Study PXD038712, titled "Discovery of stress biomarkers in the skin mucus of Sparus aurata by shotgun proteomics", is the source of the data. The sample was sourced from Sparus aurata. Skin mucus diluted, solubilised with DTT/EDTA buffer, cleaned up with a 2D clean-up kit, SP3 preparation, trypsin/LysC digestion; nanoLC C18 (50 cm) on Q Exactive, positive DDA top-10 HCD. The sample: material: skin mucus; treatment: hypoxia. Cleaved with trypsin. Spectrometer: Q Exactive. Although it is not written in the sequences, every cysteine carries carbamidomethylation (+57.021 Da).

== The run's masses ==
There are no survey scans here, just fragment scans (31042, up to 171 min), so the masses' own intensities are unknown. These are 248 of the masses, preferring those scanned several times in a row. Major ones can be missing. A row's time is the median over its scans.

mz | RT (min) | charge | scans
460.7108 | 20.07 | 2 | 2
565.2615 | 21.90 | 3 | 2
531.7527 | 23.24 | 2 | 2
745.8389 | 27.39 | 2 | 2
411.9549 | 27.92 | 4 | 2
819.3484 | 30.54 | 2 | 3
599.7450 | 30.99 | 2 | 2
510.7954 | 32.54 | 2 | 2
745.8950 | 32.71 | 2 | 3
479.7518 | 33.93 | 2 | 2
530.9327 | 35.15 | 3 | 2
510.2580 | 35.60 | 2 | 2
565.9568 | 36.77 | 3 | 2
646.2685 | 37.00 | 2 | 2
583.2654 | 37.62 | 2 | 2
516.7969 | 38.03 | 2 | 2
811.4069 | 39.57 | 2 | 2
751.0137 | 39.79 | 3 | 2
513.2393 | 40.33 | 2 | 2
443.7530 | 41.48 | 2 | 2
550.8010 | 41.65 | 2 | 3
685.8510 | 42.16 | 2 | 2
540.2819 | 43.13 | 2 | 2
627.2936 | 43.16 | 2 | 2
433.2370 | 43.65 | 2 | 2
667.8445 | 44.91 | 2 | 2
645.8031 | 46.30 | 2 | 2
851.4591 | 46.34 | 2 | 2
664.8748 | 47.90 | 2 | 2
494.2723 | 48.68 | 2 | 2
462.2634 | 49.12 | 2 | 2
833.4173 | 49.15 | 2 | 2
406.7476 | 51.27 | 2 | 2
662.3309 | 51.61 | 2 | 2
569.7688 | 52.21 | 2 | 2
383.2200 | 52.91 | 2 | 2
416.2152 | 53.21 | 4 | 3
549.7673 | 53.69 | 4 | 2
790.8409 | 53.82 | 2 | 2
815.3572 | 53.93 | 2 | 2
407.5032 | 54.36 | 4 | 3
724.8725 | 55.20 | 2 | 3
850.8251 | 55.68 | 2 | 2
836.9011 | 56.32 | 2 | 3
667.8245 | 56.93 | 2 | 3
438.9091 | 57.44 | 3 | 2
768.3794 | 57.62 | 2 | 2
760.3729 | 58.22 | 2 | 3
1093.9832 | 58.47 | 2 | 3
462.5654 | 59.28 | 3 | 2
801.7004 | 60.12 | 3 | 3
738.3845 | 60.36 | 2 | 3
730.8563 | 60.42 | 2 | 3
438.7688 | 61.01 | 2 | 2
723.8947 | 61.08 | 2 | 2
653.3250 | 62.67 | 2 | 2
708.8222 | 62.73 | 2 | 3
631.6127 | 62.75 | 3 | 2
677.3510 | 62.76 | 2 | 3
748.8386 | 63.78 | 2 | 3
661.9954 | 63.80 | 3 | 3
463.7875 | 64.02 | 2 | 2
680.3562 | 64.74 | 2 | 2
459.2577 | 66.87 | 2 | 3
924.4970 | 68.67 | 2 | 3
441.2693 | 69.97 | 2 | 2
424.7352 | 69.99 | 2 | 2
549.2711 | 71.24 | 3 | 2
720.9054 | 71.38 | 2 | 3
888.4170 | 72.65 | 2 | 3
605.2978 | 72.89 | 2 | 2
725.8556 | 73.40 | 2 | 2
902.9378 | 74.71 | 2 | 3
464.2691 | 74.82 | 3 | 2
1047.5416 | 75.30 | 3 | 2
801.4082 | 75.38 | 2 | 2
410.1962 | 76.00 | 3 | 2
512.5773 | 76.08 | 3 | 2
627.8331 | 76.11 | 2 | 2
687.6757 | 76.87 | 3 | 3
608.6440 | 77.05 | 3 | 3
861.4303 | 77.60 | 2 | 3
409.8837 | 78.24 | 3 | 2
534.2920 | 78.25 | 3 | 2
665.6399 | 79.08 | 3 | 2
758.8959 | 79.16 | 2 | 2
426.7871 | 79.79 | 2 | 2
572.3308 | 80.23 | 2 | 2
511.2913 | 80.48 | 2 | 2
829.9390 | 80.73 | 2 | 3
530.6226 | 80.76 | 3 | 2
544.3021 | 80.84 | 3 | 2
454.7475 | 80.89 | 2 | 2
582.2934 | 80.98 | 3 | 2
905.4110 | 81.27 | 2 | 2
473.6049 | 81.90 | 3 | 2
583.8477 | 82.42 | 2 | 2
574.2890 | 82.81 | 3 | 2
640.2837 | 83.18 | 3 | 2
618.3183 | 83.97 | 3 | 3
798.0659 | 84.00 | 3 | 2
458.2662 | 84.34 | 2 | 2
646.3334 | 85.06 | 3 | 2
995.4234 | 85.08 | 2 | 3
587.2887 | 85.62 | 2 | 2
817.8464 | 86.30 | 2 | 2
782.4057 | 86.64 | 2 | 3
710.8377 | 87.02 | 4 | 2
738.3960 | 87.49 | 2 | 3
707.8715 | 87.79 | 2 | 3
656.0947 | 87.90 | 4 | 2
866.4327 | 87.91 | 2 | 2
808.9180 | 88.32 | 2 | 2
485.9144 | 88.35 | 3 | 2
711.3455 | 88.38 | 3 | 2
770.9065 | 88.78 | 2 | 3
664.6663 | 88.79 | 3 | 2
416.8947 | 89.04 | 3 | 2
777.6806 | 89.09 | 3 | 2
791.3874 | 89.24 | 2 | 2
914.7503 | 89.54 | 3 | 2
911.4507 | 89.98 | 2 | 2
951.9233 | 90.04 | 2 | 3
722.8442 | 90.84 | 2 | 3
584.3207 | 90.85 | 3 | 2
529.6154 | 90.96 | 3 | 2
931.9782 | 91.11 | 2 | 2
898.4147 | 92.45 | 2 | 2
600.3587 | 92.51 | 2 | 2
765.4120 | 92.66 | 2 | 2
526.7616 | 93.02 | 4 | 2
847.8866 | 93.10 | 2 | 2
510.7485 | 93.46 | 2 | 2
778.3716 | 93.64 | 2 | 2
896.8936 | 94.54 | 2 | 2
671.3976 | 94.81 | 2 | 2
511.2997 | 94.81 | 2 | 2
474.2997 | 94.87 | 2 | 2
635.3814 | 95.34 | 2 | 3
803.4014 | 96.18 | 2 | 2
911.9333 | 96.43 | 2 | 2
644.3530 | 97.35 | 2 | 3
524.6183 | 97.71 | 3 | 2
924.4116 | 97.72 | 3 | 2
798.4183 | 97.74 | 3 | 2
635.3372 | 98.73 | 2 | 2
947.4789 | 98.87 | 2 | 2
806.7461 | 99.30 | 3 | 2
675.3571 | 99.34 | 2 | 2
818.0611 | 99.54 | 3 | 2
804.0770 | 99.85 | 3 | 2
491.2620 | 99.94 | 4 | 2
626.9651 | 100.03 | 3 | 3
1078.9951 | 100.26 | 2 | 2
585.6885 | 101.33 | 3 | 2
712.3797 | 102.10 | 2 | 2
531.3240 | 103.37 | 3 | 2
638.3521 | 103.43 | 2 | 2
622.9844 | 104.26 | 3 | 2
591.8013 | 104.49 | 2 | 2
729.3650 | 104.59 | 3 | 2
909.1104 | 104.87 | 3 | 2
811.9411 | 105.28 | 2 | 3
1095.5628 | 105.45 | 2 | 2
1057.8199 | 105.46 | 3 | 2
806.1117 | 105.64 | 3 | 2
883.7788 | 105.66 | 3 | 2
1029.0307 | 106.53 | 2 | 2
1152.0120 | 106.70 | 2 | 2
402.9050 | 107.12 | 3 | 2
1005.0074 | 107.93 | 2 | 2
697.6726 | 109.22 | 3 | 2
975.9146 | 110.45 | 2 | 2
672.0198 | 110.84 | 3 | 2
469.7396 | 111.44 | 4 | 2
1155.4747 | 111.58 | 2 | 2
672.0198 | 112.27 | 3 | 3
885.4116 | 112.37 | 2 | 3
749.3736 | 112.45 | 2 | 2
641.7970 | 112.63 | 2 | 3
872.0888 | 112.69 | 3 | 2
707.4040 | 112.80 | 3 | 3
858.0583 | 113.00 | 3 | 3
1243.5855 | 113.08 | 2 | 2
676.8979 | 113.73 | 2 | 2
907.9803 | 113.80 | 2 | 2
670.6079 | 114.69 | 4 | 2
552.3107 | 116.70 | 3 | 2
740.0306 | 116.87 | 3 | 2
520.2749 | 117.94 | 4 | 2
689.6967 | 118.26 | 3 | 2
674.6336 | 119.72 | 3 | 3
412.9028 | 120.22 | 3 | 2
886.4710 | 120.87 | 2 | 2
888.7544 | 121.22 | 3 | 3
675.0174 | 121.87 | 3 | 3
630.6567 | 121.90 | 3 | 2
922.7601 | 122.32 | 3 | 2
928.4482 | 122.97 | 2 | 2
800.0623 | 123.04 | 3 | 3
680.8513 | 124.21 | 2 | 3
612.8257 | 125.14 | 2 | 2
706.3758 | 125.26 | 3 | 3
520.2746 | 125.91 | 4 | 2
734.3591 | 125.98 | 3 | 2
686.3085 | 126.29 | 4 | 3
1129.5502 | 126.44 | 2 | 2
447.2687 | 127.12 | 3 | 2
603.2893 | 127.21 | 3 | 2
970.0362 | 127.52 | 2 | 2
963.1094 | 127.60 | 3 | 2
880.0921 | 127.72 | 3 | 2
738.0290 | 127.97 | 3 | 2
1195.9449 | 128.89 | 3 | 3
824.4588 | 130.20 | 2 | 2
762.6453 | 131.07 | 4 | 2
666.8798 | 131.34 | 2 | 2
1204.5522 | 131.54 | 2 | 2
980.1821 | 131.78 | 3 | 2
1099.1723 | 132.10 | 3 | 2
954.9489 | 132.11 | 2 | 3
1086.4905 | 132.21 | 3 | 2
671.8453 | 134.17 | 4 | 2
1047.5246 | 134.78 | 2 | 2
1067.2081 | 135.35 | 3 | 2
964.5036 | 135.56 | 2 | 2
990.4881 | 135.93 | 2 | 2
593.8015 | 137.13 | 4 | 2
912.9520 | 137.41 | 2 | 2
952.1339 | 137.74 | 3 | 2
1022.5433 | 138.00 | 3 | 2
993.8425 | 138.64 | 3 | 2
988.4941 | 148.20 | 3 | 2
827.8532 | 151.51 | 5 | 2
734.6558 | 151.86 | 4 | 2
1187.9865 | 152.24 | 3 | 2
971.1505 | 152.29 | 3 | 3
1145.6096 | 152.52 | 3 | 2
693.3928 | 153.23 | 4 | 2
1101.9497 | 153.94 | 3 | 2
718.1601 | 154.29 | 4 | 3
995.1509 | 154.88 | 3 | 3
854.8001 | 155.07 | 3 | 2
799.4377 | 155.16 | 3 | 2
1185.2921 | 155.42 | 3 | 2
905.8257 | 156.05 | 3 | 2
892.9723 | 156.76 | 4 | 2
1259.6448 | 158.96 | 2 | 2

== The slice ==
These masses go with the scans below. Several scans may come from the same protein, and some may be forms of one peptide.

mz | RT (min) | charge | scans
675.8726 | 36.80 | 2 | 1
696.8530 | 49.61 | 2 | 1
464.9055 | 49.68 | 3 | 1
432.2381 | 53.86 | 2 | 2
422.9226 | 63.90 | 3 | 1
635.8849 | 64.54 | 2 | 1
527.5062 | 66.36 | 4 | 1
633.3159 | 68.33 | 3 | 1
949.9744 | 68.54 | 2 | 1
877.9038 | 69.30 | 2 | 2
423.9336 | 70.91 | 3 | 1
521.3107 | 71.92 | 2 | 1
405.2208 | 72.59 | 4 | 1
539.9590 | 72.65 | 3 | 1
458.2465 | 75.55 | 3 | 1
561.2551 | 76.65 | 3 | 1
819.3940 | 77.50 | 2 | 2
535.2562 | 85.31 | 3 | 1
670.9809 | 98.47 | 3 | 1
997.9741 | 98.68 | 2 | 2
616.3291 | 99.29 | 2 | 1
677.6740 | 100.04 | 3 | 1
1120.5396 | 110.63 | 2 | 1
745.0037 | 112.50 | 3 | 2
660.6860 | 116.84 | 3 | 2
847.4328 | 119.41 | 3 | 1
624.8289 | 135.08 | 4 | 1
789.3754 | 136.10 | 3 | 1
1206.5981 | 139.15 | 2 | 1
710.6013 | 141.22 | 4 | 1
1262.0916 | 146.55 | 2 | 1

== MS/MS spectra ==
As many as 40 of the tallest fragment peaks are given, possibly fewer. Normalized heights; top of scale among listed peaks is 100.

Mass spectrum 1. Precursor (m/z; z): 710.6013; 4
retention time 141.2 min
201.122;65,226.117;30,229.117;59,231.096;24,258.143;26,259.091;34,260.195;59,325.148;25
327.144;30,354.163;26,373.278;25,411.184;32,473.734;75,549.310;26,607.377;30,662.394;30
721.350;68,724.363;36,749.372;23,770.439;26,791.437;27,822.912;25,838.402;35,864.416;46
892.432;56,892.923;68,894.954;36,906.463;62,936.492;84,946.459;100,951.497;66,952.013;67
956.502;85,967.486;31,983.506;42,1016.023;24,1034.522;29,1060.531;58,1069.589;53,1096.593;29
Peptide: EELGIEGPIDAAFVCEDHHIAYIIK
Match confidence: 0.90
Source protein: Hemopexin (hpxa, A0A671W147)
Matched peaks: 231.096 [a2]; 259.091 [b2]; 260.195 [y2]; 354.163 [b3-H2O]; 373.278 [y3]; 411.184 [b4-H2O]; 607.377 [y5]; 749.372 [y12++]; 822.912 [y13++]
Another precursor seems to contribute: VELEARVDALQDEINFLR, 3+, precursor 710.71. Ions: 229.117 [b2]; 549.310 [y4]; 662.394 [y5]; 791.437 [y6]; 906.463 [y7]; 983.506 [b9]; 1034.522 [y8]; 1096.593 [b10]

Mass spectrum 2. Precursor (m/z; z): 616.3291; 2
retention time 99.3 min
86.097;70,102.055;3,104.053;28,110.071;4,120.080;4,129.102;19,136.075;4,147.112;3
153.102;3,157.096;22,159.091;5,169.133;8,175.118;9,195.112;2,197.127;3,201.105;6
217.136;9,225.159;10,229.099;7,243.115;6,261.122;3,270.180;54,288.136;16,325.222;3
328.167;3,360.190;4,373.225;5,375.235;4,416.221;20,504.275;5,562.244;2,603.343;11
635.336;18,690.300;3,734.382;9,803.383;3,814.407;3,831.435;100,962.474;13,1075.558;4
Peptide: GVLMPMVETVR
Match confidence: 0.99
Source protein: a variant or close relative of Apolipoprotein A-I (apoa1, O42175)
Matched peaks: 86.097 [imm(L/I)]; 102.055 [imm(E)]; 104.053 [imm(M)]; 129.102 [a2]; 157.096 [b2]; 175.118 [y1]; 201.105 [MP-CO internal]; 229.099 [MP internal]; 270.180 [b3]; 328.167 [PMV internal]; 375.235 [y3]; 416.221 [y7++]; 504.275 [y4]; 603.343 [y5]; 734.382 [y6]; 814.407 [y7-NH3]; 831.435 [y7]; 962.474 [y8]; 1075.558 [y9]

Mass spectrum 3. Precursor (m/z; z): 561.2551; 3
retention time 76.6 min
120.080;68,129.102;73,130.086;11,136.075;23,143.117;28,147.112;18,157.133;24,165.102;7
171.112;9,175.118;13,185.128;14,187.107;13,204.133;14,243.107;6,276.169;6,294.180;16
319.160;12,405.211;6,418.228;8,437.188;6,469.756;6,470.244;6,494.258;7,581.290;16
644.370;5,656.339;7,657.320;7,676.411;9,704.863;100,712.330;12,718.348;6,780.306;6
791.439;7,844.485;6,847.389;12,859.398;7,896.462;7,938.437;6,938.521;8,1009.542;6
Peptide: GHNQVDTAFMYVDGK
Match confidence: 0.90
Source protein: Aldo-keto reductase family 7, member A3 (aflatoxin aldehyde reductase) (AKR7L, A0A671VY32)
Matched peaks: 120.080 [imm(F)]; 129.102 [y1-H2O]; 130.086 [y1-NH3]; 136.075 [imm(Y)]; 147.112 [y1]; 187.107 [y2-NH3]; 204.133 [y2]; 319.160 [y3]; 418.228 [y4]; 437.188 [b4]; 581.290 [y5]; 712.330 [y6]; 859.398 [y7]

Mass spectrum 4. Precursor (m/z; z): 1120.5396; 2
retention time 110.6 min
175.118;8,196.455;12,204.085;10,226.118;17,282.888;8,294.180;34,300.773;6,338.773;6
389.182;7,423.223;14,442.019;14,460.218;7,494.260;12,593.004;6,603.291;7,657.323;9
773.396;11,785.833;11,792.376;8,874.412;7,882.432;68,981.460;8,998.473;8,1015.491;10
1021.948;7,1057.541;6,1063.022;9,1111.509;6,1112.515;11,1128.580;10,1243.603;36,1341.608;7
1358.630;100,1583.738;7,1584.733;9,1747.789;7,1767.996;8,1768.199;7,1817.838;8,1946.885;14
Peptide: DMSLRAVNQLDDPQYAEFK
Match confidence: 0.99
Source protein: Apolipoprotein A-I (apoa1, O42175)
Matched peaks: 226.118 [PQ internal]; 294.180 [y2]; 389.182 [PQY internal]; 423.223 [y3]; 460.218 [PQYA internal]; 494.260 [y4]; 603.291 [b5]; 657.323 [y5]; 773.396 [b7]; 792.376 [b14++]; 882.432 [y7]; 998.473 [b9-NH3]; 1015.491 [b9]; 1063.022 [y18++]; 1128.580 [b10]; 1243.603 [b11]; 1341.608 [b12-NH3]; 1358.630 [b12]; 1583.738 [b14]; 1584.733 [b14 M+1]; 1817.838 [b16]; 1946.885 [b17]

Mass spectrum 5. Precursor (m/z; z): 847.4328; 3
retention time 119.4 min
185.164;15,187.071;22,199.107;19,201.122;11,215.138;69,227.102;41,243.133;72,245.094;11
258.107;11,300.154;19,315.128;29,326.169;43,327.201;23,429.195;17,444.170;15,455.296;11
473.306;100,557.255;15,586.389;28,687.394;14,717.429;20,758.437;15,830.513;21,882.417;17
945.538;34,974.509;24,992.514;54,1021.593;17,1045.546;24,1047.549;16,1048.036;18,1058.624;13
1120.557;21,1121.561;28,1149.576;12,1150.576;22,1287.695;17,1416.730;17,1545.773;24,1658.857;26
Peptide: IEGEQPEVLEEDNLDLMLPTKK
Match confidence: 0.99
Source protein: Eukaryotic translation initiation factor 2 subunit 2 (EIF2S2, A0A671VTR2)
Matched peaks: 187.071 [EG internal]; 199.107 [PT internal]; 215.138 [a2]; 227.102 [PE internal]; 243.133 [b2]; 258.107 [EQ internal]; 300.154 [b3]; 315.128 [GEQ internal]; 326.169 [PEV internal]; 327.201 [PTK internal]; 429.195 [b4]; 444.170 [EGEQ internal]; 455.296 [y4-H2O]; 473.306 [y4]; 557.255 [b5]; 586.389 [y5]; 717.429 [y6]; 830.513 [y7]; 882.417 [b8]; 945.538 [y8]; 992.514 [y17++]; 1048.036 [y18-NH3++]; 1058.624 [y9]; 1149.576 [y20++]; 1287.695 [y11]; 1416.730 [y12]; 1545.773 [y13]; 1658.857 [y14]

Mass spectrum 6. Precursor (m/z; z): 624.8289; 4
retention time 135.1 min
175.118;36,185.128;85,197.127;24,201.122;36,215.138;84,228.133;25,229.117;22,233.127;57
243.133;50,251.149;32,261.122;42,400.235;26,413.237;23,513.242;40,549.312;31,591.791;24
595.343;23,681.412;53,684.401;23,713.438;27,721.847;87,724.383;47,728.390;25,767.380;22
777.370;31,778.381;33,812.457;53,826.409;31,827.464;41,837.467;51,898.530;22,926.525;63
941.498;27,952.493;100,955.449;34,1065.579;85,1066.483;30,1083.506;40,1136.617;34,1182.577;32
Peptide: LESLREVVQPYVQEYKEQMK
Match confidence: 0.90
Source protein: Apolipoprotein A-I (apoa1, O42175)
Matched peaks: 215.138 [a2]; 243.133 [b2]; 261.122 [y2-NH3]; 591.791 [y9++]; 721.847 [y11++]; 728.390 [b6]; 777.370 [y12-NH3++]; 826.409 [y6]; 827.464 [b7]; 898.530 [a8]; 926.525 [b8]; 955.449 [y7]; 1066.483 [y8-NH3]; 1083.506 [y8]; 1182.577 [y9]

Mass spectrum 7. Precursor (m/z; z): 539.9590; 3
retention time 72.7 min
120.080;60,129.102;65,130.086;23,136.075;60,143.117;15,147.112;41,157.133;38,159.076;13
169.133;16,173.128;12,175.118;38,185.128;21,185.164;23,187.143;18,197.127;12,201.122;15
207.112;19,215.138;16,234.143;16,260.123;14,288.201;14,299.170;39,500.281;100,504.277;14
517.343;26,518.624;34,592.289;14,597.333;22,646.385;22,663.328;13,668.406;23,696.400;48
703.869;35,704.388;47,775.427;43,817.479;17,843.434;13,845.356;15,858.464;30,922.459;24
Peptide: TRLEPVM[Oxidation]EELRTK
Match confidence: 0.99
Source protein: Apolipoprotein A-I (apoa1, O42175)
Matched peaks: 129.102 [y1-H2O]; 130.086 [y1-NH3]; 147.112 [y1]; 299.170 [b5++]; 500.281 [b4]; 517.343 [y4]; 518.624 [precursor-CH4SO+++]; 597.333 [b5]; 646.385 [y5]; 668.406 [a6]; 696.400 [b6]; 775.427 [y6]; 843.434 [b7]; 858.464 [y7-CH4SO]; 922.459 [y7]
Another precursor seems to contribute: TGTLSLSELR, 2+, precursor 538.80. Ions: 159.076 [b2]; 175.118 [y1]; 260.123 [b3]; 288.201 [y2]; 504.277 [y4]; 704.388 [y6]; 817.479 [y7]

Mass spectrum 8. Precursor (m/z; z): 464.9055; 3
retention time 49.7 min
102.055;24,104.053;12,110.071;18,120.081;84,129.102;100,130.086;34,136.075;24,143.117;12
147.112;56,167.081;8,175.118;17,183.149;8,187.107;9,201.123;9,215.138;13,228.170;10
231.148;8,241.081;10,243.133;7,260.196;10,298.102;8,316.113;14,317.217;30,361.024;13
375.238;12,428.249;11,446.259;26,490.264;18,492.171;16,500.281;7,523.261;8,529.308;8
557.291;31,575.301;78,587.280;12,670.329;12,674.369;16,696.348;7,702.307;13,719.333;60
Peptide: KVFDNDVEEGLK
Match confidence: 0.99
Source protein: Eukaryotic translation initiation factor 2 subunit 2 (EIF2S2, A0A671VTR2)
Matched peaks: 102.055 [imm(E)]; 120.081 [imm(F)]; 129.102 [y1-H2O]; 130.086 [y1-NH3]; 147.112 [y1]; 228.170 [b2]; 260.196 [y2]; 298.102 [EEG-H2O internal]; 316.113 [EEG internal]; 317.217 [y3]; 375.238 [b3]; 428.249 [y4-H2O]; 446.259 [y4]; 490.264 [b4]; 492.171 [FDND internal]; 557.291 [y5-H2O]; 575.301 [y5]; 587.280 [b5-NH3]; 674.369 [y6]; 702.307 [b6-NH3]; 719.333 [b6]

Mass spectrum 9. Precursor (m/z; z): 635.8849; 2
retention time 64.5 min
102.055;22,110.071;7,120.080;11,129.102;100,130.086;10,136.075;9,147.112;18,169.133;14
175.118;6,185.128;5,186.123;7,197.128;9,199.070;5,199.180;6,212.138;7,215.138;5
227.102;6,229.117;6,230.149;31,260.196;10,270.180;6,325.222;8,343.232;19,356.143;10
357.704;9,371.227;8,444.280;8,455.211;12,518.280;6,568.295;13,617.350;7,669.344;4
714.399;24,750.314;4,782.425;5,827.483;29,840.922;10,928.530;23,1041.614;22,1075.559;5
Peptide: TKITPLVEEIK
Match confidence: 0.99
Source protein: Apolipoprotein A-I (apoa1, O42175)
Matched peaks: 102.055 [imm(E)]; 129.102 [y1-H2O]; 130.086 [y1-NH3]; 147.112 [y1]; 212.138 [b2-H2O]; 230.149 [b2]; 260.196 [y2]; 325.222 [b3-H2O]; 343.232 [b3]; 371.227 [y3-H2O]; 444.280 [b4]; 518.280 [y4]; 568.295 [PLVEE internal]; 617.350 [y5]; 827.483 [y7]; 928.530 [y8]; 1041.614 [y9]

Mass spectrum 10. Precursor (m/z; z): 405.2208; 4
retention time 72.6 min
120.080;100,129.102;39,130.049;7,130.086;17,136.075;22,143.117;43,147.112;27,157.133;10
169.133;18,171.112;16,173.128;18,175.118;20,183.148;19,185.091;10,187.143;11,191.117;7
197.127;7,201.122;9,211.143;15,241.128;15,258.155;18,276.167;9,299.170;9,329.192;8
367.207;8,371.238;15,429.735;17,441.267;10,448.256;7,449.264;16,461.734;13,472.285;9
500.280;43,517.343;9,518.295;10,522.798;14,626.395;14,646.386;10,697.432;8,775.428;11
Same neutral mass as scan 7, at another charge and at about the same time. Recurring here: that scan's b4, b5++, y1, y4, y5 and y6.
Peptide: TRLEPVM[Oxidation]EELRTK
Match confidence: 0.99
Source protein: Apolipoprotein A-I (apoa1, O42175)
Matched peaks: 129.102 [y1-H2O]; 130.086 [y1-NH3]; 147.112 [y1]; 241.128 [b2-NH3]; 258.155 [b2]; 299.170 [b5++]; 371.238 [b3]; 429.735 [y7-CH4SO++]; 461.734 [y7++]; 472.285 [a4]; 500.280 [b4]; 517.343 [y4]; 646.386 [y5]; 775.428 [y6]

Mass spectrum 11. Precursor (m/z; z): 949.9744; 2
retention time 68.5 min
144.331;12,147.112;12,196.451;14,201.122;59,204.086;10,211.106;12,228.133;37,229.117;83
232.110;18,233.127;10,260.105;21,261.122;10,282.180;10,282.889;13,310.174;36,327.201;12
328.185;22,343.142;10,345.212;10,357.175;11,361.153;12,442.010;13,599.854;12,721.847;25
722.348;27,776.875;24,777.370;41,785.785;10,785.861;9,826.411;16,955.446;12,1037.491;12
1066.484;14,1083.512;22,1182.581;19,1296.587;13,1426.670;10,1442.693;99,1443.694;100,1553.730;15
Peptide: EVVQPYVQEYKEQMK selected as M+1
Match confidence: 0.99
Source protein: Apolipoprotein A-I (apoa1, O42175)
Matched peaks: 147.112 [y1]; 201.122 [a2]; 211.106 [b2-H2O]; 228.133 [VQ internal]; 229.117 [b2]; 232.110 [QM-CO internal]; 260.105 [QM internal]; 261.122 [y2-NH3]; 310.174 [b3-H2O]; 327.201 [VVQ internal]; 328.185 [b3]; 357.175 [VQE internal]; 721.847 [y11++]; 722.348 [y11++ M+1]; 776.875 [y12-H2O++]; 777.370 [y12-NH3++]; 826.411 [y6]; 955.446 [y7]; 1066.484 [y8-NH3]; 1083.512 [y8]; 1182.581 [y9]; 1442.693 [y11]; 1443.694 [y11 M+1]; 1553.730 [y12-NH3]

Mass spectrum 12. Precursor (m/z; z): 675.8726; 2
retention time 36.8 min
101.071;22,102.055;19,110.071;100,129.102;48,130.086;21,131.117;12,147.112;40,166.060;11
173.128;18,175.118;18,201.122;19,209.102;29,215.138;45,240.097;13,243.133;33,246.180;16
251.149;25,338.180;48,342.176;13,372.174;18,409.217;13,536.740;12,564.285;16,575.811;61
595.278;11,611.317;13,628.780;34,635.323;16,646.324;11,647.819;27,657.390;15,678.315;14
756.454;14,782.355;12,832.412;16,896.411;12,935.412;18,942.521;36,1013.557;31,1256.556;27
Peptide: TVHAGEVGPASVVK
Match confidence: 0.99
Source protein: Adenosine deaminase (ADA, A0A671UZQ4)
Matched peaks: 102.055 [imm(E)]; 110.071 [imm(H)]; 129.102 [y1-H2O]; 130.086 [y1-NH3]; 147.112 [y1]; 173.128 [a2]; 201.122 [b2]; 209.102 [HA internal]; 246.180 [y2]; 338.180 [b3]; 409.217 [b4]; 575.811 [y12++]; 595.278 [b6]; 657.390 [y7]; 756.454 [y8]; 942.521 [y10]; 1013.557 [y11]
Another precursor seems to contribute: IEEIADVPSHSSDQAASNR, 3+, precursor 675.99. Ions: 175.118 [y1]; 243.133 [b2]; 372.174 [b3]; 646.324 [y6]; 935.412 [y9]; 1256.556 [y12]

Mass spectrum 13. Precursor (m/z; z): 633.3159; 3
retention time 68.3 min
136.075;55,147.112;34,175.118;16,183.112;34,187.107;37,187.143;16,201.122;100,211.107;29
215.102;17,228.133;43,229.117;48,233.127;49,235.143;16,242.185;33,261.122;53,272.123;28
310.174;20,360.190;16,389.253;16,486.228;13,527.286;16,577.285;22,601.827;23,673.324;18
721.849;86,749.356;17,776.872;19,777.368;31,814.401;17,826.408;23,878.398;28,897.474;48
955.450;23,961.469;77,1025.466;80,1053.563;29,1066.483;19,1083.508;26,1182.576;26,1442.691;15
Compared with scan 6, this peptide measures about 598.36 Da lighter. Shared peaks include scan 6's y6, y7, y8, y9 and y11++.
Peptide: EVVQPYVQEYKEQMK
Match confidence: 0.99
Source protein: Apolipoprotein A-I (apoa1, O42175)
Matched peaks: 136.075 [imm(Y)]; 147.112 [y1]; 201.122 [a2]; 211.107 [b2-H2O]; 228.133 [VQ internal]; 229.117 [b2]; 261.122 [y2-NH3]; 310.174 [b3-H2O]; 360.190 [PYV internal]; 673.324 [y10++]; 721.849 [y11++]; 776.872 [y12-H2O++]; 777.368 [y12-NH3++]; 826.408 [y6]; 955.450 [y7]; 1066.483 [y8-NH3]; 1083.508 [y8]; 1182.576 [y9]; 1442.691 [y11]

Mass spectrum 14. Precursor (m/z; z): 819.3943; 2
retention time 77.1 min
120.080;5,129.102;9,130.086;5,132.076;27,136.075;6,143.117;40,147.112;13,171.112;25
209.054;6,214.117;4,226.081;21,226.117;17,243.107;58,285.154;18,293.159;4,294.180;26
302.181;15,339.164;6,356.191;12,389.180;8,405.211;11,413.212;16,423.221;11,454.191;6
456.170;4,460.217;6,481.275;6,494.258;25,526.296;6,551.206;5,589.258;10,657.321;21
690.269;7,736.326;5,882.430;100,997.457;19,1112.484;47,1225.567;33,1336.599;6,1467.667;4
Against scan 4, the neutral mass is about 602.29 Da lighter. Shared peaks include scan 4's y2, y3, y4, y5 and y7. Shifted by that mass: that scan's b9 to 413.212 (b4 here), b10 to 526.296 (b5 here).
Peptide: AVNQLDDPQYAEFK
Match confidence: 0.99
Source protein: Apolipoprotein A-I (apoa1, O42175)
Matched peaks: 120.080 [imm(F)]; 129.102 [y1-H2O]; 130.086 [y1-NH3]; 136.075 [imm(Y)]; 143.117 [a2]; 147.112 [y1]; 171.112 [b2]; 214.117 [VN internal]; 226.117 [PQ internal]; 243.107 [NQ internal]; 285.154 [b3]; 294.180 [y2]; 356.191 [NQL internal]; 389.180 [PQY internal]; 405.211 [y3-H2O]; 413.212 [b4]; 423.221 [y3]; 456.170 [DDPQ internal]; 460.217 [PQYA internal]; 494.258 [y4]; 526.296 [b5]; 589.258 [PQYAE internal]; 657.321 [y5]; 736.326 [PQYAEF internal]; 882.430 [y7]; 997.457 [y8]; 1112.484 [y9]; 1225.567 [y10]; 1336.599 [y11-NH3]; 1467.667 [y12]

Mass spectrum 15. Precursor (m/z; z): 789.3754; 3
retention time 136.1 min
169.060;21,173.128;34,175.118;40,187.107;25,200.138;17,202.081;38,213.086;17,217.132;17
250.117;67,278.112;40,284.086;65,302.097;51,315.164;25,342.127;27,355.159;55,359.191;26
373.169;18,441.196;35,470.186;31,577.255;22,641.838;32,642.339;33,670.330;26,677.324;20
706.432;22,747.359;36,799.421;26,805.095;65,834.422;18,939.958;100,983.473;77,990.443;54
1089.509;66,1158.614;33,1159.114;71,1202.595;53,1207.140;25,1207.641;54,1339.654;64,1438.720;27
Peptide: EGDVSPDEVVHLVNEGLSEGER
Match confidence: 0.99
Source protein: Adenosine deaminase (ADA, A0A671UZQ4)
Matched peaks: 169.060 [b2-H2O]; 175.118 [y1]; 187.107 [VS internal]; 213.086 [PD internal]; 284.086 [b3-H2O]; 302.097 [b3]; 342.127 [PDE internal]; 441.196 [PDEV internal]; 470.186 [b5-H2O]; 577.255 [y5]; 670.330 [y12++]; 677.324 [PDEVVH internal]; 747.359 [y7]; 939.958 [y17++]; 983.473 [y18++]; 990.443 [y9]; 1089.509 [y10]; 1202.595 [y11]; 1339.654 [y12]; 1438.720 [y13]

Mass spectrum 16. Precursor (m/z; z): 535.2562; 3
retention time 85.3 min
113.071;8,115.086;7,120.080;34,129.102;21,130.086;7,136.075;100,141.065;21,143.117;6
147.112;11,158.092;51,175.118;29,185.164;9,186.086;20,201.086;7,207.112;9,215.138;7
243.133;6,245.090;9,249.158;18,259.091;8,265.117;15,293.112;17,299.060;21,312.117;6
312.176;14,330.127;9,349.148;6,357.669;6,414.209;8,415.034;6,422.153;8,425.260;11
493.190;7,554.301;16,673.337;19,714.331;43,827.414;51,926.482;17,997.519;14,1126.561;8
Peptide: NAYEEAVLCEIHR
Match confidence: 0.99
Source protein: Adenosine deaminase (ADA, A0A671UZQ4)
Matched peaks: 136.075 [imm(Y)]; 158.092 [a2]; 175.118 [y1]; 186.086 [b2]; 201.086 [EA internal]; 215.138 [EI-CO internal]; 243.133 [EI internal]; 259.091 [EE internal]; 265.117 [YE-CO internal]; 293.112 [YE internal]; 312.117 [EEA-H2O internal]; 312.176 [y2]; 330.127 [EEA internal]; 349.148 [b3]; 357.669 [y5++]; 414.209 [y6++]; 422.153 [YEE internal]; 425.260 [y3]; 493.190 [AYEE internal]; 554.301 [y4]; 714.331 [y5]; 827.414 [y6]; 926.482 [y7]; 997.519 [y8]; 1126.561 [y9]

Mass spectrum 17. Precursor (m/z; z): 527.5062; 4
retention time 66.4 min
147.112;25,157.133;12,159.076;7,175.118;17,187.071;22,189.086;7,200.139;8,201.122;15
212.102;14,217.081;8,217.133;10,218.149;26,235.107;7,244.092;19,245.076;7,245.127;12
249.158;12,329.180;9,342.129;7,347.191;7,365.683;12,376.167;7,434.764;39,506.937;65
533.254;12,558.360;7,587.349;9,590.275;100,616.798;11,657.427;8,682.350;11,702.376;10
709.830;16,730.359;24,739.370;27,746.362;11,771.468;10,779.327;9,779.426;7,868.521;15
Peptide: KKPFMLDEEGGEGVGGEEAK
Match confidence: 0.90
Source protein: Eukaryotic translation initiation factor 2 subunit 2 (EIF2S2, A0A671VTR2)
Matched peaks: 147.112 [y1]; 200.139 [y2-H2O]; 201.122 [y2-NH3]; 218.149 [y2]; 244.092 [EGG internal]; 329.180 [y3-H2O]; 347.191 [y3]; 376.167 [PFM internal]; 533.254 [y5]; 590.275 [y6]; 616.798 [b11++]; 709.830 [b13++]; 746.362 [y8]

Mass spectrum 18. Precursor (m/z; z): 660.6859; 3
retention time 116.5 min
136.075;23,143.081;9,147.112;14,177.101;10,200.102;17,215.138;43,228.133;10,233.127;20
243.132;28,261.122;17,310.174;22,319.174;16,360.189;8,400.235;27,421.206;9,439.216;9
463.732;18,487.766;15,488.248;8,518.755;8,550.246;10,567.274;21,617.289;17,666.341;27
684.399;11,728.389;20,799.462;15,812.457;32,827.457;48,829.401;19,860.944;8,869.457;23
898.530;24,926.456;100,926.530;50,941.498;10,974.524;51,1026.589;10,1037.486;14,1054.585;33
Compared with scan 6, this peptide measures about 516.25 Da lighter. Shared peaks include scan 6's b2, b6, b7 and b8. Moved by the same mass, divided by the ion's charge: scan 6's y9 to 666.341 (y5 here), y11++ to 463.732 (y7++ here).
Peptide: LESLREVVQPYVQEYK
Match confidence: 0.99
Source protein: Apolipoprotein A-I (apoa1, O42175)
Matched peaks: 136.075 [imm(Y)]; 147.112 [y1]; 215.138 [a2]; 228.133 [VQ internal]; 233.127 [PY-CO internal]; 243.132 [b2]; 261.122 [PY internal]; 310.174 [y2]; 360.189 [PYV internal]; 421.206 [y3-H2O]; 439.216 [y3]; 463.732 [y7++]; 488.248 [VQPY internal]; 518.755 [y8-H2O++]; 550.246 [y4-NH3]; 567.274 [y4]; 617.289 [PYVQE internal]; 666.341 [y5]; 728.389 [b6]; 799.462 [a7]; 827.457 [b7]; 829.401 [y6]; 860.944 [y14-NH3++]; 869.457 [y14++]; 898.530 [a8]; 926.456 [y7]; 926.530 [b8]; 1026.589 [a9]; 1037.486 [y8-NH3]; 1054.585 [b9]

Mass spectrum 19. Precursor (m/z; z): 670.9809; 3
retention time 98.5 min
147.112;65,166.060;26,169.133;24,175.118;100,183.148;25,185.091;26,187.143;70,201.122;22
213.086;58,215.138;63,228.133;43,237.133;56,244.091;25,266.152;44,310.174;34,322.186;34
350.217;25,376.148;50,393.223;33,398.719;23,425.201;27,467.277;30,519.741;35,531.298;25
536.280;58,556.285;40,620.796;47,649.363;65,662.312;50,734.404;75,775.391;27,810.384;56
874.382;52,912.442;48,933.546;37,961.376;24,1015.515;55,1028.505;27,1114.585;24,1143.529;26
Peptide: VHLDAITSDNAGNM[Oxidation]YAFR
Match confidence: 0.99
Source protein: Hemopexin (hpxa, A0A671W147)
Matched peaks: 175.118 [y1]; 237.133 [b2]; 322.186 [y2]; 350.217 [b3]; 393.223 [y3]; 536.280 [b5]; 556.285 [y4]; 649.363 [b6]; 810.384 [y7-CH4SO]; 874.382 [y7]

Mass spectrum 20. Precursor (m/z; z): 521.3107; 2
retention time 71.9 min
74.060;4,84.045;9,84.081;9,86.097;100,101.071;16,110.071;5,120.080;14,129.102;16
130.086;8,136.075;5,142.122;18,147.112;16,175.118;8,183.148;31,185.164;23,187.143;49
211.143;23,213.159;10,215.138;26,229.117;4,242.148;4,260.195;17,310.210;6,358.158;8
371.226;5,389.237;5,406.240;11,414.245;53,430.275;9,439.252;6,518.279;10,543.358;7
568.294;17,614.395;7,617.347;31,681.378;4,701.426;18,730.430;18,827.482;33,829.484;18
Relative to scan 9, the neutral mass is about 229.15 Da lighter. Recurring here: scan 9's y1, y2, y4, y5 and y7. Shifted by that mass: scan 9's b4 to 215.138 (b2 here).
Peptide: ITPLVEEIK
Match confidence: 0.99
Source protein: Apolipoprotein A-I (apoa1, O42175)
Matched peaks: 74.060 [imm(T)]; 84.045 [imm(E-H2O)]; 84.081 [imm(K-NH3)]; 86.097 [imm(L/I)]; 129.102 [y1-H2O]; 130.086 [y1-NH3]; 147.112 [y1]; 183.148 [PL-CO internal]; 185.164 [LV-CO internal]; 187.143 [a2]; 211.143 [PL internal]; 213.159 [LV internal]; 215.138 [b2]; 229.117 [VE internal]; 260.195 [y2]; 310.210 [PLV internal]; 358.158 [VEE internal]; 371.226 [y3-H2O]; 389.237 [y3]; 414.245 [y7++]; 439.252 [PLVE internal]; 518.279 [y4]; 568.294 [PLVEE internal]; 617.347 [y5]; 681.378 [PLVEEI internal]; 730.430 [y6]; 827.482 [y7]

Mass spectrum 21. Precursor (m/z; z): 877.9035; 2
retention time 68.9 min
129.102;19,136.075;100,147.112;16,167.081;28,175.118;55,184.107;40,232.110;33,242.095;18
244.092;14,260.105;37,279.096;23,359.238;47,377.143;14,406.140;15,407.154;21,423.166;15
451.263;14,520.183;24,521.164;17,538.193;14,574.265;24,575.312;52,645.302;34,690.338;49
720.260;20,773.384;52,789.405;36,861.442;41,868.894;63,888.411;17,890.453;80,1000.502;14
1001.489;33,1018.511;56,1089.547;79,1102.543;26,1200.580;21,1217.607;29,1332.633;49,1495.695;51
Peptide: QMYDQAQTVDTDALR
Match confidence: 0.99
Source protein: Apolipoprotein A-I (apoa1, O42175)
Matched peaks: 136.075 [imm(Y)]; 175.118 [y1]; 232.110 [a2]; 242.095 [b2-H2O]; 244.092 [DQ internal]; 260.105 [b2]; 279.096 [YD internal]; 359.238 [y3]; 406.140 [b3-NH3]; 407.154 [YDQ internal]; 423.166 [b3]; 520.183 [b4-H2O]; 521.164 [b4-NH3]; 538.193 [b4]; 575.312 [y5]; 690.338 [y6]; 720.260 [b6-NH3]; 789.405 [y7]; 868.894 [precursor-H2O++]; 890.453 [y8]; 1000.502 [y9-H2O]; 1001.489 [y9-NH3]; 1018.511 [y9]; 1089.547 [y10]; 1200.580 [y11-NH3]; 1217.607 [y11]; 1332.633 [y12]; 1495.695 [y13]

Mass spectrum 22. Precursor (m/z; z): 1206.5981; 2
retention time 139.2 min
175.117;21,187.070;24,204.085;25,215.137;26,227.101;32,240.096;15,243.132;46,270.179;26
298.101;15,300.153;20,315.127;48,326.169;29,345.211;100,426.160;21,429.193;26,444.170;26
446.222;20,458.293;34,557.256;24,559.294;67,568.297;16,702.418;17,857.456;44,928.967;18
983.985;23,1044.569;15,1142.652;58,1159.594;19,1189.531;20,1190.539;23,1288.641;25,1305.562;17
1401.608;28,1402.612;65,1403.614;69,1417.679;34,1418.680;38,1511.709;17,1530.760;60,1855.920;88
Compared with scan 5, this peptide measures about 128.09 Da lighter. The peaks in common include scan 5's b2, b3, b4 and b5. Shifted by that mass: scan 5's y4 to 345.211 (y3 here), y5 to 458.293 (y4 here), y7 to 702.418 (y6 here), y11 to 1159.594 (y10 here), y12 to 1288.641 (y11 here).
Peptide: IEGEQPEVLEEDNLDLMLPTK
Match confidence: 0.99
Source protein: Eukaryotic translation initiation factor 2 subunit 2 (EIF2S2, A0A671VTR2)
Matched peaks: 187.070 [EG internal]; 215.137 [a2]; 227.101 [PE internal]; 243.132 [b2]; 300.153 [b3]; 315.127 [GEQ internal]; 326.169 [PEV internal]; 345.211 [y3]; 429.193 [b4]; 444.170 [EGEQ internal]; 458.293 [y4]; 557.256 [b5]; 568.297 [PEVLE internal]; 702.418 [y6]; 983.985 [y17-NH3++]; 1044.569 [y9]; 1159.594 [y10]; 1288.641 [y11]; 1417.679 [y12]; 1418.680 [y12 M+1]; 1530.760 [y13]; 1855.920 [y16]

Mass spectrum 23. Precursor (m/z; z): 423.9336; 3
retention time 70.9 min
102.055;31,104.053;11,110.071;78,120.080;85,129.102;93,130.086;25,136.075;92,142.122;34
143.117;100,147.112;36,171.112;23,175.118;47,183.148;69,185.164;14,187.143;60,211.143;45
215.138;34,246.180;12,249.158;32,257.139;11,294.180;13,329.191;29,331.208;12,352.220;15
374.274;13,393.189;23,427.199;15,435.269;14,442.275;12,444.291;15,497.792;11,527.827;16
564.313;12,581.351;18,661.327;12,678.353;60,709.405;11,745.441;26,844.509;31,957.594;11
Peptide: ITPLVEEIKVK selected as M+1
Match confidence: 0.99
Source protein: Apolipoprotein A-I (apoa1, O42175)
Matched peaks: 102.055 [imm(E)]; 129.102 [y1-H2O]; 130.086 [y1-NH3]; 147.112 [y1]; 187.143 [a2]; 215.138 [b2]; 246.180 [y2]; 294.180 [b3-H2O]; 352.220 [y9+++]; 374.274 [y3]; 527.827 [y9++]; 745.441 [y6]; 844.509 [y7]; 957.594 [y8]

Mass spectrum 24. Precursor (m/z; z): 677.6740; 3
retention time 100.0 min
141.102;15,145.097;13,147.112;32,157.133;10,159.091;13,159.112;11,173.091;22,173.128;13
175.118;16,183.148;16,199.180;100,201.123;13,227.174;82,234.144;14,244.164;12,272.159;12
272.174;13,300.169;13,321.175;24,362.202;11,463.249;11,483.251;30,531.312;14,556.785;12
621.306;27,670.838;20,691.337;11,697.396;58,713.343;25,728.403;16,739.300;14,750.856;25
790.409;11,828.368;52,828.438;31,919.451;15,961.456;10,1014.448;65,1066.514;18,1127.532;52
Peptide: RLLAQDMHFEVCPISSK
Match confidence: 0.99
Source protein: Adenosine deaminase (ADA, A0A671UZQ4)
Matched peaks: 147.112 [y1]; 234.144 [y2]; 321.175 [y3]; 483.251 [b8++]; 531.312 [y5]; 556.785 [b9++]; 621.306 [b10++]; 670.838 [b11++]; 691.337 [y6]; 697.396 [b6]; 750.856 [b12++]; 790.409 [y7]; 828.438 [b7]; 919.451 [y8]; 1066.514 [y9]

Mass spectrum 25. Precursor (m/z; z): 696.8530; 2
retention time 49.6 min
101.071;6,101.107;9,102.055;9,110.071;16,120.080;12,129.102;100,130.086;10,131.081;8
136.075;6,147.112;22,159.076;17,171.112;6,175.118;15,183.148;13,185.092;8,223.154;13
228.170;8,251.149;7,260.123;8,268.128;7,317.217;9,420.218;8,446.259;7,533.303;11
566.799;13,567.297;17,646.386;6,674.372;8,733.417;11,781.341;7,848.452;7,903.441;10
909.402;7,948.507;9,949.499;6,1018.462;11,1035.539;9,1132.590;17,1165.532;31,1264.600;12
Same neutral mass as scan 8, in a different charge state and at about the same time. Recurring here: that scan's b2, y1, y3, y4 and y6.
Peptide: KVFDNDVEEGLK
Match confidence: 0.99
Source protein: Eukaryotic translation initiation factor 2 subunit 2 (EIF2S2, A0A671VTR2)
Matched peaks: 101.107 [a1]; 102.055 [imm(E)]; 120.080 [imm(F)]; 129.102 [y1-H2O]; 130.086 [y1-NH3]; 147.112 [y1]; 228.170 [b2]; 317.217 [y3]; 446.259 [y4]; 674.372 [y6]; 903.441 [y8]; 1018.462 [y9]; 1165.532 [y10]; 1264.600 [y11]
Another precursor seems to contribute: SATPSTNSILSTGR, 2+, precursor 696.36. Ions: 159.076 [b2]; 175.118 [y1]; 260.123 [b3]; 420.218 [y4]; 533.303 [y5]; 646.386 [y6]; 733.417 [y7]; 948.507 [y9]; 1035.539 [y10]; 1132.590 [y11]

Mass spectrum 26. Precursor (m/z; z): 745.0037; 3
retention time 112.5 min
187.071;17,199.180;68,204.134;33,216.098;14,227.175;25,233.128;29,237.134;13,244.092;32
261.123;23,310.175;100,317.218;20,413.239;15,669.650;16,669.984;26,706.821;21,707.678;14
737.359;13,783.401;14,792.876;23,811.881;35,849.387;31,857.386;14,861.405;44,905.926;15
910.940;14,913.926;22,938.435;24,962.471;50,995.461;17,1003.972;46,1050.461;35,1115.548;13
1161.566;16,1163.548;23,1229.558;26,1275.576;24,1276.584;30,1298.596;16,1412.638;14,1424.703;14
Peptide: GGEYGFGAAFDGDGDRNMVLGK
Match confidence: 0.90
Source protein: Phosphoglucomutase 1 (efcab7, A0A671W698)
Matched peaks: 204.134 [y2]; 216.098 [a3]; 244.092 [b3]; 317.218 [y3]; 811.881 [y16++]; 913.926 [y18++]; 995.461 [y19++]; 1161.566 [y11]; 1276.584 [y12]

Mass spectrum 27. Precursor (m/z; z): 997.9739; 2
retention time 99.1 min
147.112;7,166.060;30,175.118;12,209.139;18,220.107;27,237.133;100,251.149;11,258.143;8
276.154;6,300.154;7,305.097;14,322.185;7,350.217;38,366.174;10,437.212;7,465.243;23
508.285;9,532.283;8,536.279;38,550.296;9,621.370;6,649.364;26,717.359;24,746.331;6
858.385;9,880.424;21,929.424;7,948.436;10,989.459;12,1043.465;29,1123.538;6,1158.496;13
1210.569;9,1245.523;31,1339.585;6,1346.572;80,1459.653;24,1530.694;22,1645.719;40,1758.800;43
Compared with scan 19, this peptide measures about 15.99 Da lighter. Shared peaks include scan 19's b2, b3, b5, b6, y1 and y2. Shifted by that mass: that scan's y7 to 858.385.
Peptide: VHLDAITSDNAGNMYAFR
Match confidence: 0.99
Source protein: Hemopexin (hpxa, A0A671W147)
Matched peaks: 175.118 [y1]; 209.139 [a2]; 237.133 [b2]; 251.149 [HL internal]; 300.154 [LDA internal]; 322.185 [y2]; 350.217 [b3]; 366.174 [HLD internal]; 437.212 [HLDA internal]; 465.243 [b4]; 508.285 [a5]; 536.279 [b5]; 621.370 [a6]; 649.364 [b6]; 858.385 [y7]; 929.424 [y8]; 948.436 [y17++]; 989.459 [precursor-NH3++]; 1043.465 [y9]; 1158.496 [y10]; 1245.523 [y11]; 1346.572 [y12]; 1459.653 [y13]; 1530.694 [y14]; 1645.719 [y15]; 1758.800 [y16]

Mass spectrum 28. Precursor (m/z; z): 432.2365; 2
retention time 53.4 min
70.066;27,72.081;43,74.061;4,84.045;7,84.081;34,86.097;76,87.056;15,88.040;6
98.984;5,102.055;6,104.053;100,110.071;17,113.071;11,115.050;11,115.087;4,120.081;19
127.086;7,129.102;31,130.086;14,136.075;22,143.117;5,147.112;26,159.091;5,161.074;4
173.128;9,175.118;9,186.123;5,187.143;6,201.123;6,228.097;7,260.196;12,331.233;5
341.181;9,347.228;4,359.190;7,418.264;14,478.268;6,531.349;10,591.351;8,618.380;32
Peptide: GGMSLSALK
Match confidence: 0.99
Source protein: Histone H1 (A0A671VCQ7)
Matched peaks: 84.081 [imm(K-NH3)]; 86.097 [imm(L/I)]; 87.056 [a2]; 104.053 [imm(M)]; 115.050 [b2]; 129.102 [y1-H2O]; 130.086 [y1-NH3]; 147.112 [y1]; 201.123 [y4-NH3++]; 260.196 [y2]; 331.233 [y3]; 359.190 [SLSA internal]; 418.264 [y4]; 531.349 [y5]; 618.380 [y6]

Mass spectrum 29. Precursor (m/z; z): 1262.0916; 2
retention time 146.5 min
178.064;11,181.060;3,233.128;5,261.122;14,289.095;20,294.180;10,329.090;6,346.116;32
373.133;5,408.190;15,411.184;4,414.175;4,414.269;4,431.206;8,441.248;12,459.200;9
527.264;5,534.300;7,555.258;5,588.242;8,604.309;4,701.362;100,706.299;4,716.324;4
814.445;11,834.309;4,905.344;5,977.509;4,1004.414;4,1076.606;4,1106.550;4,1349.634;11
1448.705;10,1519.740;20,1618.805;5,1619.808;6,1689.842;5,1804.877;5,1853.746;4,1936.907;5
Peptide: CQGLEMDAVAVNEEYIPYFFK
Match confidence: 0.90
Source protein: Hemopexin (hpxa, A0A671W147)
Matched peaks: 233.128 [PY-CO internal]; 261.122 [PY internal]; 289.095 [b2]; 294.180 [y2]; 329.090 [b3-NH3]; 346.116 [b3]; 373.133 [NEE internal]; 408.190 [PYF internal]; 431.206 [a4]; 441.248 [y3]; 459.200 [b4]; 555.258 [PYFF internal]; 588.242 [b5]; 604.309 [y4]; 701.362 [y5]; 814.445 [y6]; 834.309 [b7]; 905.344 [b8]; 977.509 [y7]; 1004.414 [b9]; 1106.550 [y8]; 1349.634 [y10]; 1448.705 [y11]; 1519.740 [y12]; 1618.805 [y13]; 1619.808 [y13 M+1]; 1689.842 [y14]; 1804.877 [y15]

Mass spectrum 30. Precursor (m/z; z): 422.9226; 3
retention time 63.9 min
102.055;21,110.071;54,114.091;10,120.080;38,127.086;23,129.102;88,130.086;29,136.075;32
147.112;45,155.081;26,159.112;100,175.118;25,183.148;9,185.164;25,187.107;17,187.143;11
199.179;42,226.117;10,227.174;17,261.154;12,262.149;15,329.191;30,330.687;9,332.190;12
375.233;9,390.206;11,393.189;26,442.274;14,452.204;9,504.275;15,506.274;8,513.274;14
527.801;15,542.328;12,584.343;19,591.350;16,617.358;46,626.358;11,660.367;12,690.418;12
Peptide: VLNRLEPLANK
Match confidence: 0.99
Source protein: Cation-dependent mannose-6-phosphate receptor (M6PR, A0A671WC00)
Matched peaks: 102.055 [imm(E)]; 129.102 [y1-H2O]; 130.086 [y1-NH3]; 147.112 [y1]; 185.164 [a2]; 261.154 [y2]; 332.190 [y3]; 527.801 [y9++]; 542.328 [y5]; 584.343 [y10++]

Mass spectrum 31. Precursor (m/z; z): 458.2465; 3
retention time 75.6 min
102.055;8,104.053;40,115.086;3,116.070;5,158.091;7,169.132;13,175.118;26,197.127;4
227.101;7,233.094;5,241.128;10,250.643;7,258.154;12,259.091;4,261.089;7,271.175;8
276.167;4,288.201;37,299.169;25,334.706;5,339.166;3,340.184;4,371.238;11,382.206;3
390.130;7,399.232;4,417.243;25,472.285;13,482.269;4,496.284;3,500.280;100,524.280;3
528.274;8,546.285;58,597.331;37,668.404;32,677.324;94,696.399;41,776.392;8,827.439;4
Compared with scan 10, the neutral mass is about 245.14 Da lighter. The peaks in common include scan 10's b2, b3, b4 and b5++. Shifted by that mass, divided by the ion's charge: scan 10's y7++ to 339.166 (y5++ here).
Peptide: TRLEPVMEELR
Match confidence: 0.99
Source protein: Apolipoprotein A-I (apoa1, O42175)
Matched peaks: 102.055 [imm(E)]; 104.053 [imm(M)]; 158.091 [y1-NH3]; 169.132 [PV-CO internal]; 175.118 [y1]; 197.127 [PV internal]; 227.101 [EP internal]; 233.094 [ME-CO internal]; 241.128 [b2-NH3]; 250.643 [b4++]; 258.154 [b2]; 259.091 [EE internal]; 261.089 [ME internal]; 271.175 [y2-NH3]; 288.201 [y2]; 299.169 [b5++]; 339.166 [y5++]; 340.184 [LEP internal]; 371.238 [b3]; 390.130 [MEE internal]; 399.232 [y3-H2O]; 417.243 [y3]; 472.285 [a4]; 482.269 [b4-H2O]; 496.284 [RLEP internal]; 500.280 [b4]; 528.274 [y4-H2O]; 546.285 [y4]; 597.331 [b5]; 668.404 [a6]; 677.324 [y5]; 696.399 [b6]; 776.392 [y6]; 827.439 [b7]

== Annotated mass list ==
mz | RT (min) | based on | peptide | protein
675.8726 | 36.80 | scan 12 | TVHAGEVGPASVVK | ADA
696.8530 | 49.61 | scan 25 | KVFDNDVEEGLK | EIF2S2
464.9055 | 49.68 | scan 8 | KVFDNDVEEGLK | EIF2S2
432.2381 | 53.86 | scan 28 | GGMSLSALK | Histone H1 (A0A671VCQ7)
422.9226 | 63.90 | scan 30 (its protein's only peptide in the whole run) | VLNRLEPLANK | M6PR (rests on one peptide)
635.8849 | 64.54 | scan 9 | TKITPLVEEIK | apoa1
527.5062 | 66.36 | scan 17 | KKPFMLDEEGGEGVGGEEAK | EIF2S2
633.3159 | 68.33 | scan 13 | EVVQPYVQEYKEQMK | apoa1
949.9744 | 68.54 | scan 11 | EVVQPYVQEYKEQMK selected as M+1 | apoa1
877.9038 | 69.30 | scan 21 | QMYDQAQTVDTDALR | apoa1
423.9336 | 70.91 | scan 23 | ITPLVEEIKVK selected as M+1 | apoa1
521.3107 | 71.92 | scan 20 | ITPLVEEIK | apoa1
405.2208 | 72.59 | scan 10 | TRLEPVM[Oxidation]EELRTK | apoa1
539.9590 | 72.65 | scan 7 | TRLEPVM[Oxidation]EELRTK | apoa1
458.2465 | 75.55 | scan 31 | TRLEPVMEELR | apoa1
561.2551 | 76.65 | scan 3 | GHNQVDTAFMYVDGK | AKR7L
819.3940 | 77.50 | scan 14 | AVNQLDDPQYAEFK | apoa1
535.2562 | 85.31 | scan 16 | NAYEEAVLCEIHR | ADA
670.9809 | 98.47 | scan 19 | VHLDAITSDNAGNM[Oxidation]YAFR | hpxa
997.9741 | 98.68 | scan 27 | VHLDAITSDNAGNMYAFR | hpxa
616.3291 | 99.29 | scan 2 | GVLMPMVETVR | a variant or close relative of apoa1
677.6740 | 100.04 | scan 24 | RLLAQDMHFEVCPISSK | ADA
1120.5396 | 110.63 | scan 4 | DMSLRAVNQLDDPQYAEFK | apoa1
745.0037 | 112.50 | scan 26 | GGEYGFGAAFDGDGDRNMVLGK | efcab7
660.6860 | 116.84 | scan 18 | LESLREVVQPYVQEYK | apoa1
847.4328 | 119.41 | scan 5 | IEGEQPEVLEEDNLDLMLPTKK | EIF2S2
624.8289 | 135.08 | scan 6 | LESLREVVQPYVQEYKEQMK | apoa1
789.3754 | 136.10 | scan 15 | EGDVSPDEVVHLVNEGLSEGER | ADA
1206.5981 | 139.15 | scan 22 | IEGEQPEVLEEDNLDLMLPTK | EIF2S2
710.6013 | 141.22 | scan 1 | EELGIEGPIDAAFVCEDHHIAYIIK | hpxa
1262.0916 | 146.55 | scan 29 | CQGLEMDAVAVNEEYIPYFFK | hpxa

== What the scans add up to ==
- Scans 1, 19, 27 and 29: 3 peptides of Hemopexin (hpxa, A0A671W147). These scans cover residues 30-50, 239-256 and 325-349 of its 425 residues.
- Scans 2, 4, 6, 7, 9, 10, 11, 13, 14, 18, 20, 21, 23 and 31: 12 peptides of Apolipoprotein A-I (apoa1, O42175) or of its close relatives.
- Scans 5, 8, 17, 22 and 25: 4 peptides of Eukaryotic translation initiation factor 2 subunit 2 (EIF2S2, A0A671VTR2). These scans cover residues 44-63, 113-124 and 128-149 of its 356 residues.
- Scans 12, 15, 16 and 24: 4 peptides of Adenosine deaminase (ADA, A0A671UZQ4). These scans cover residues 194-215, 271-297 and 323-339 of its 432 residues.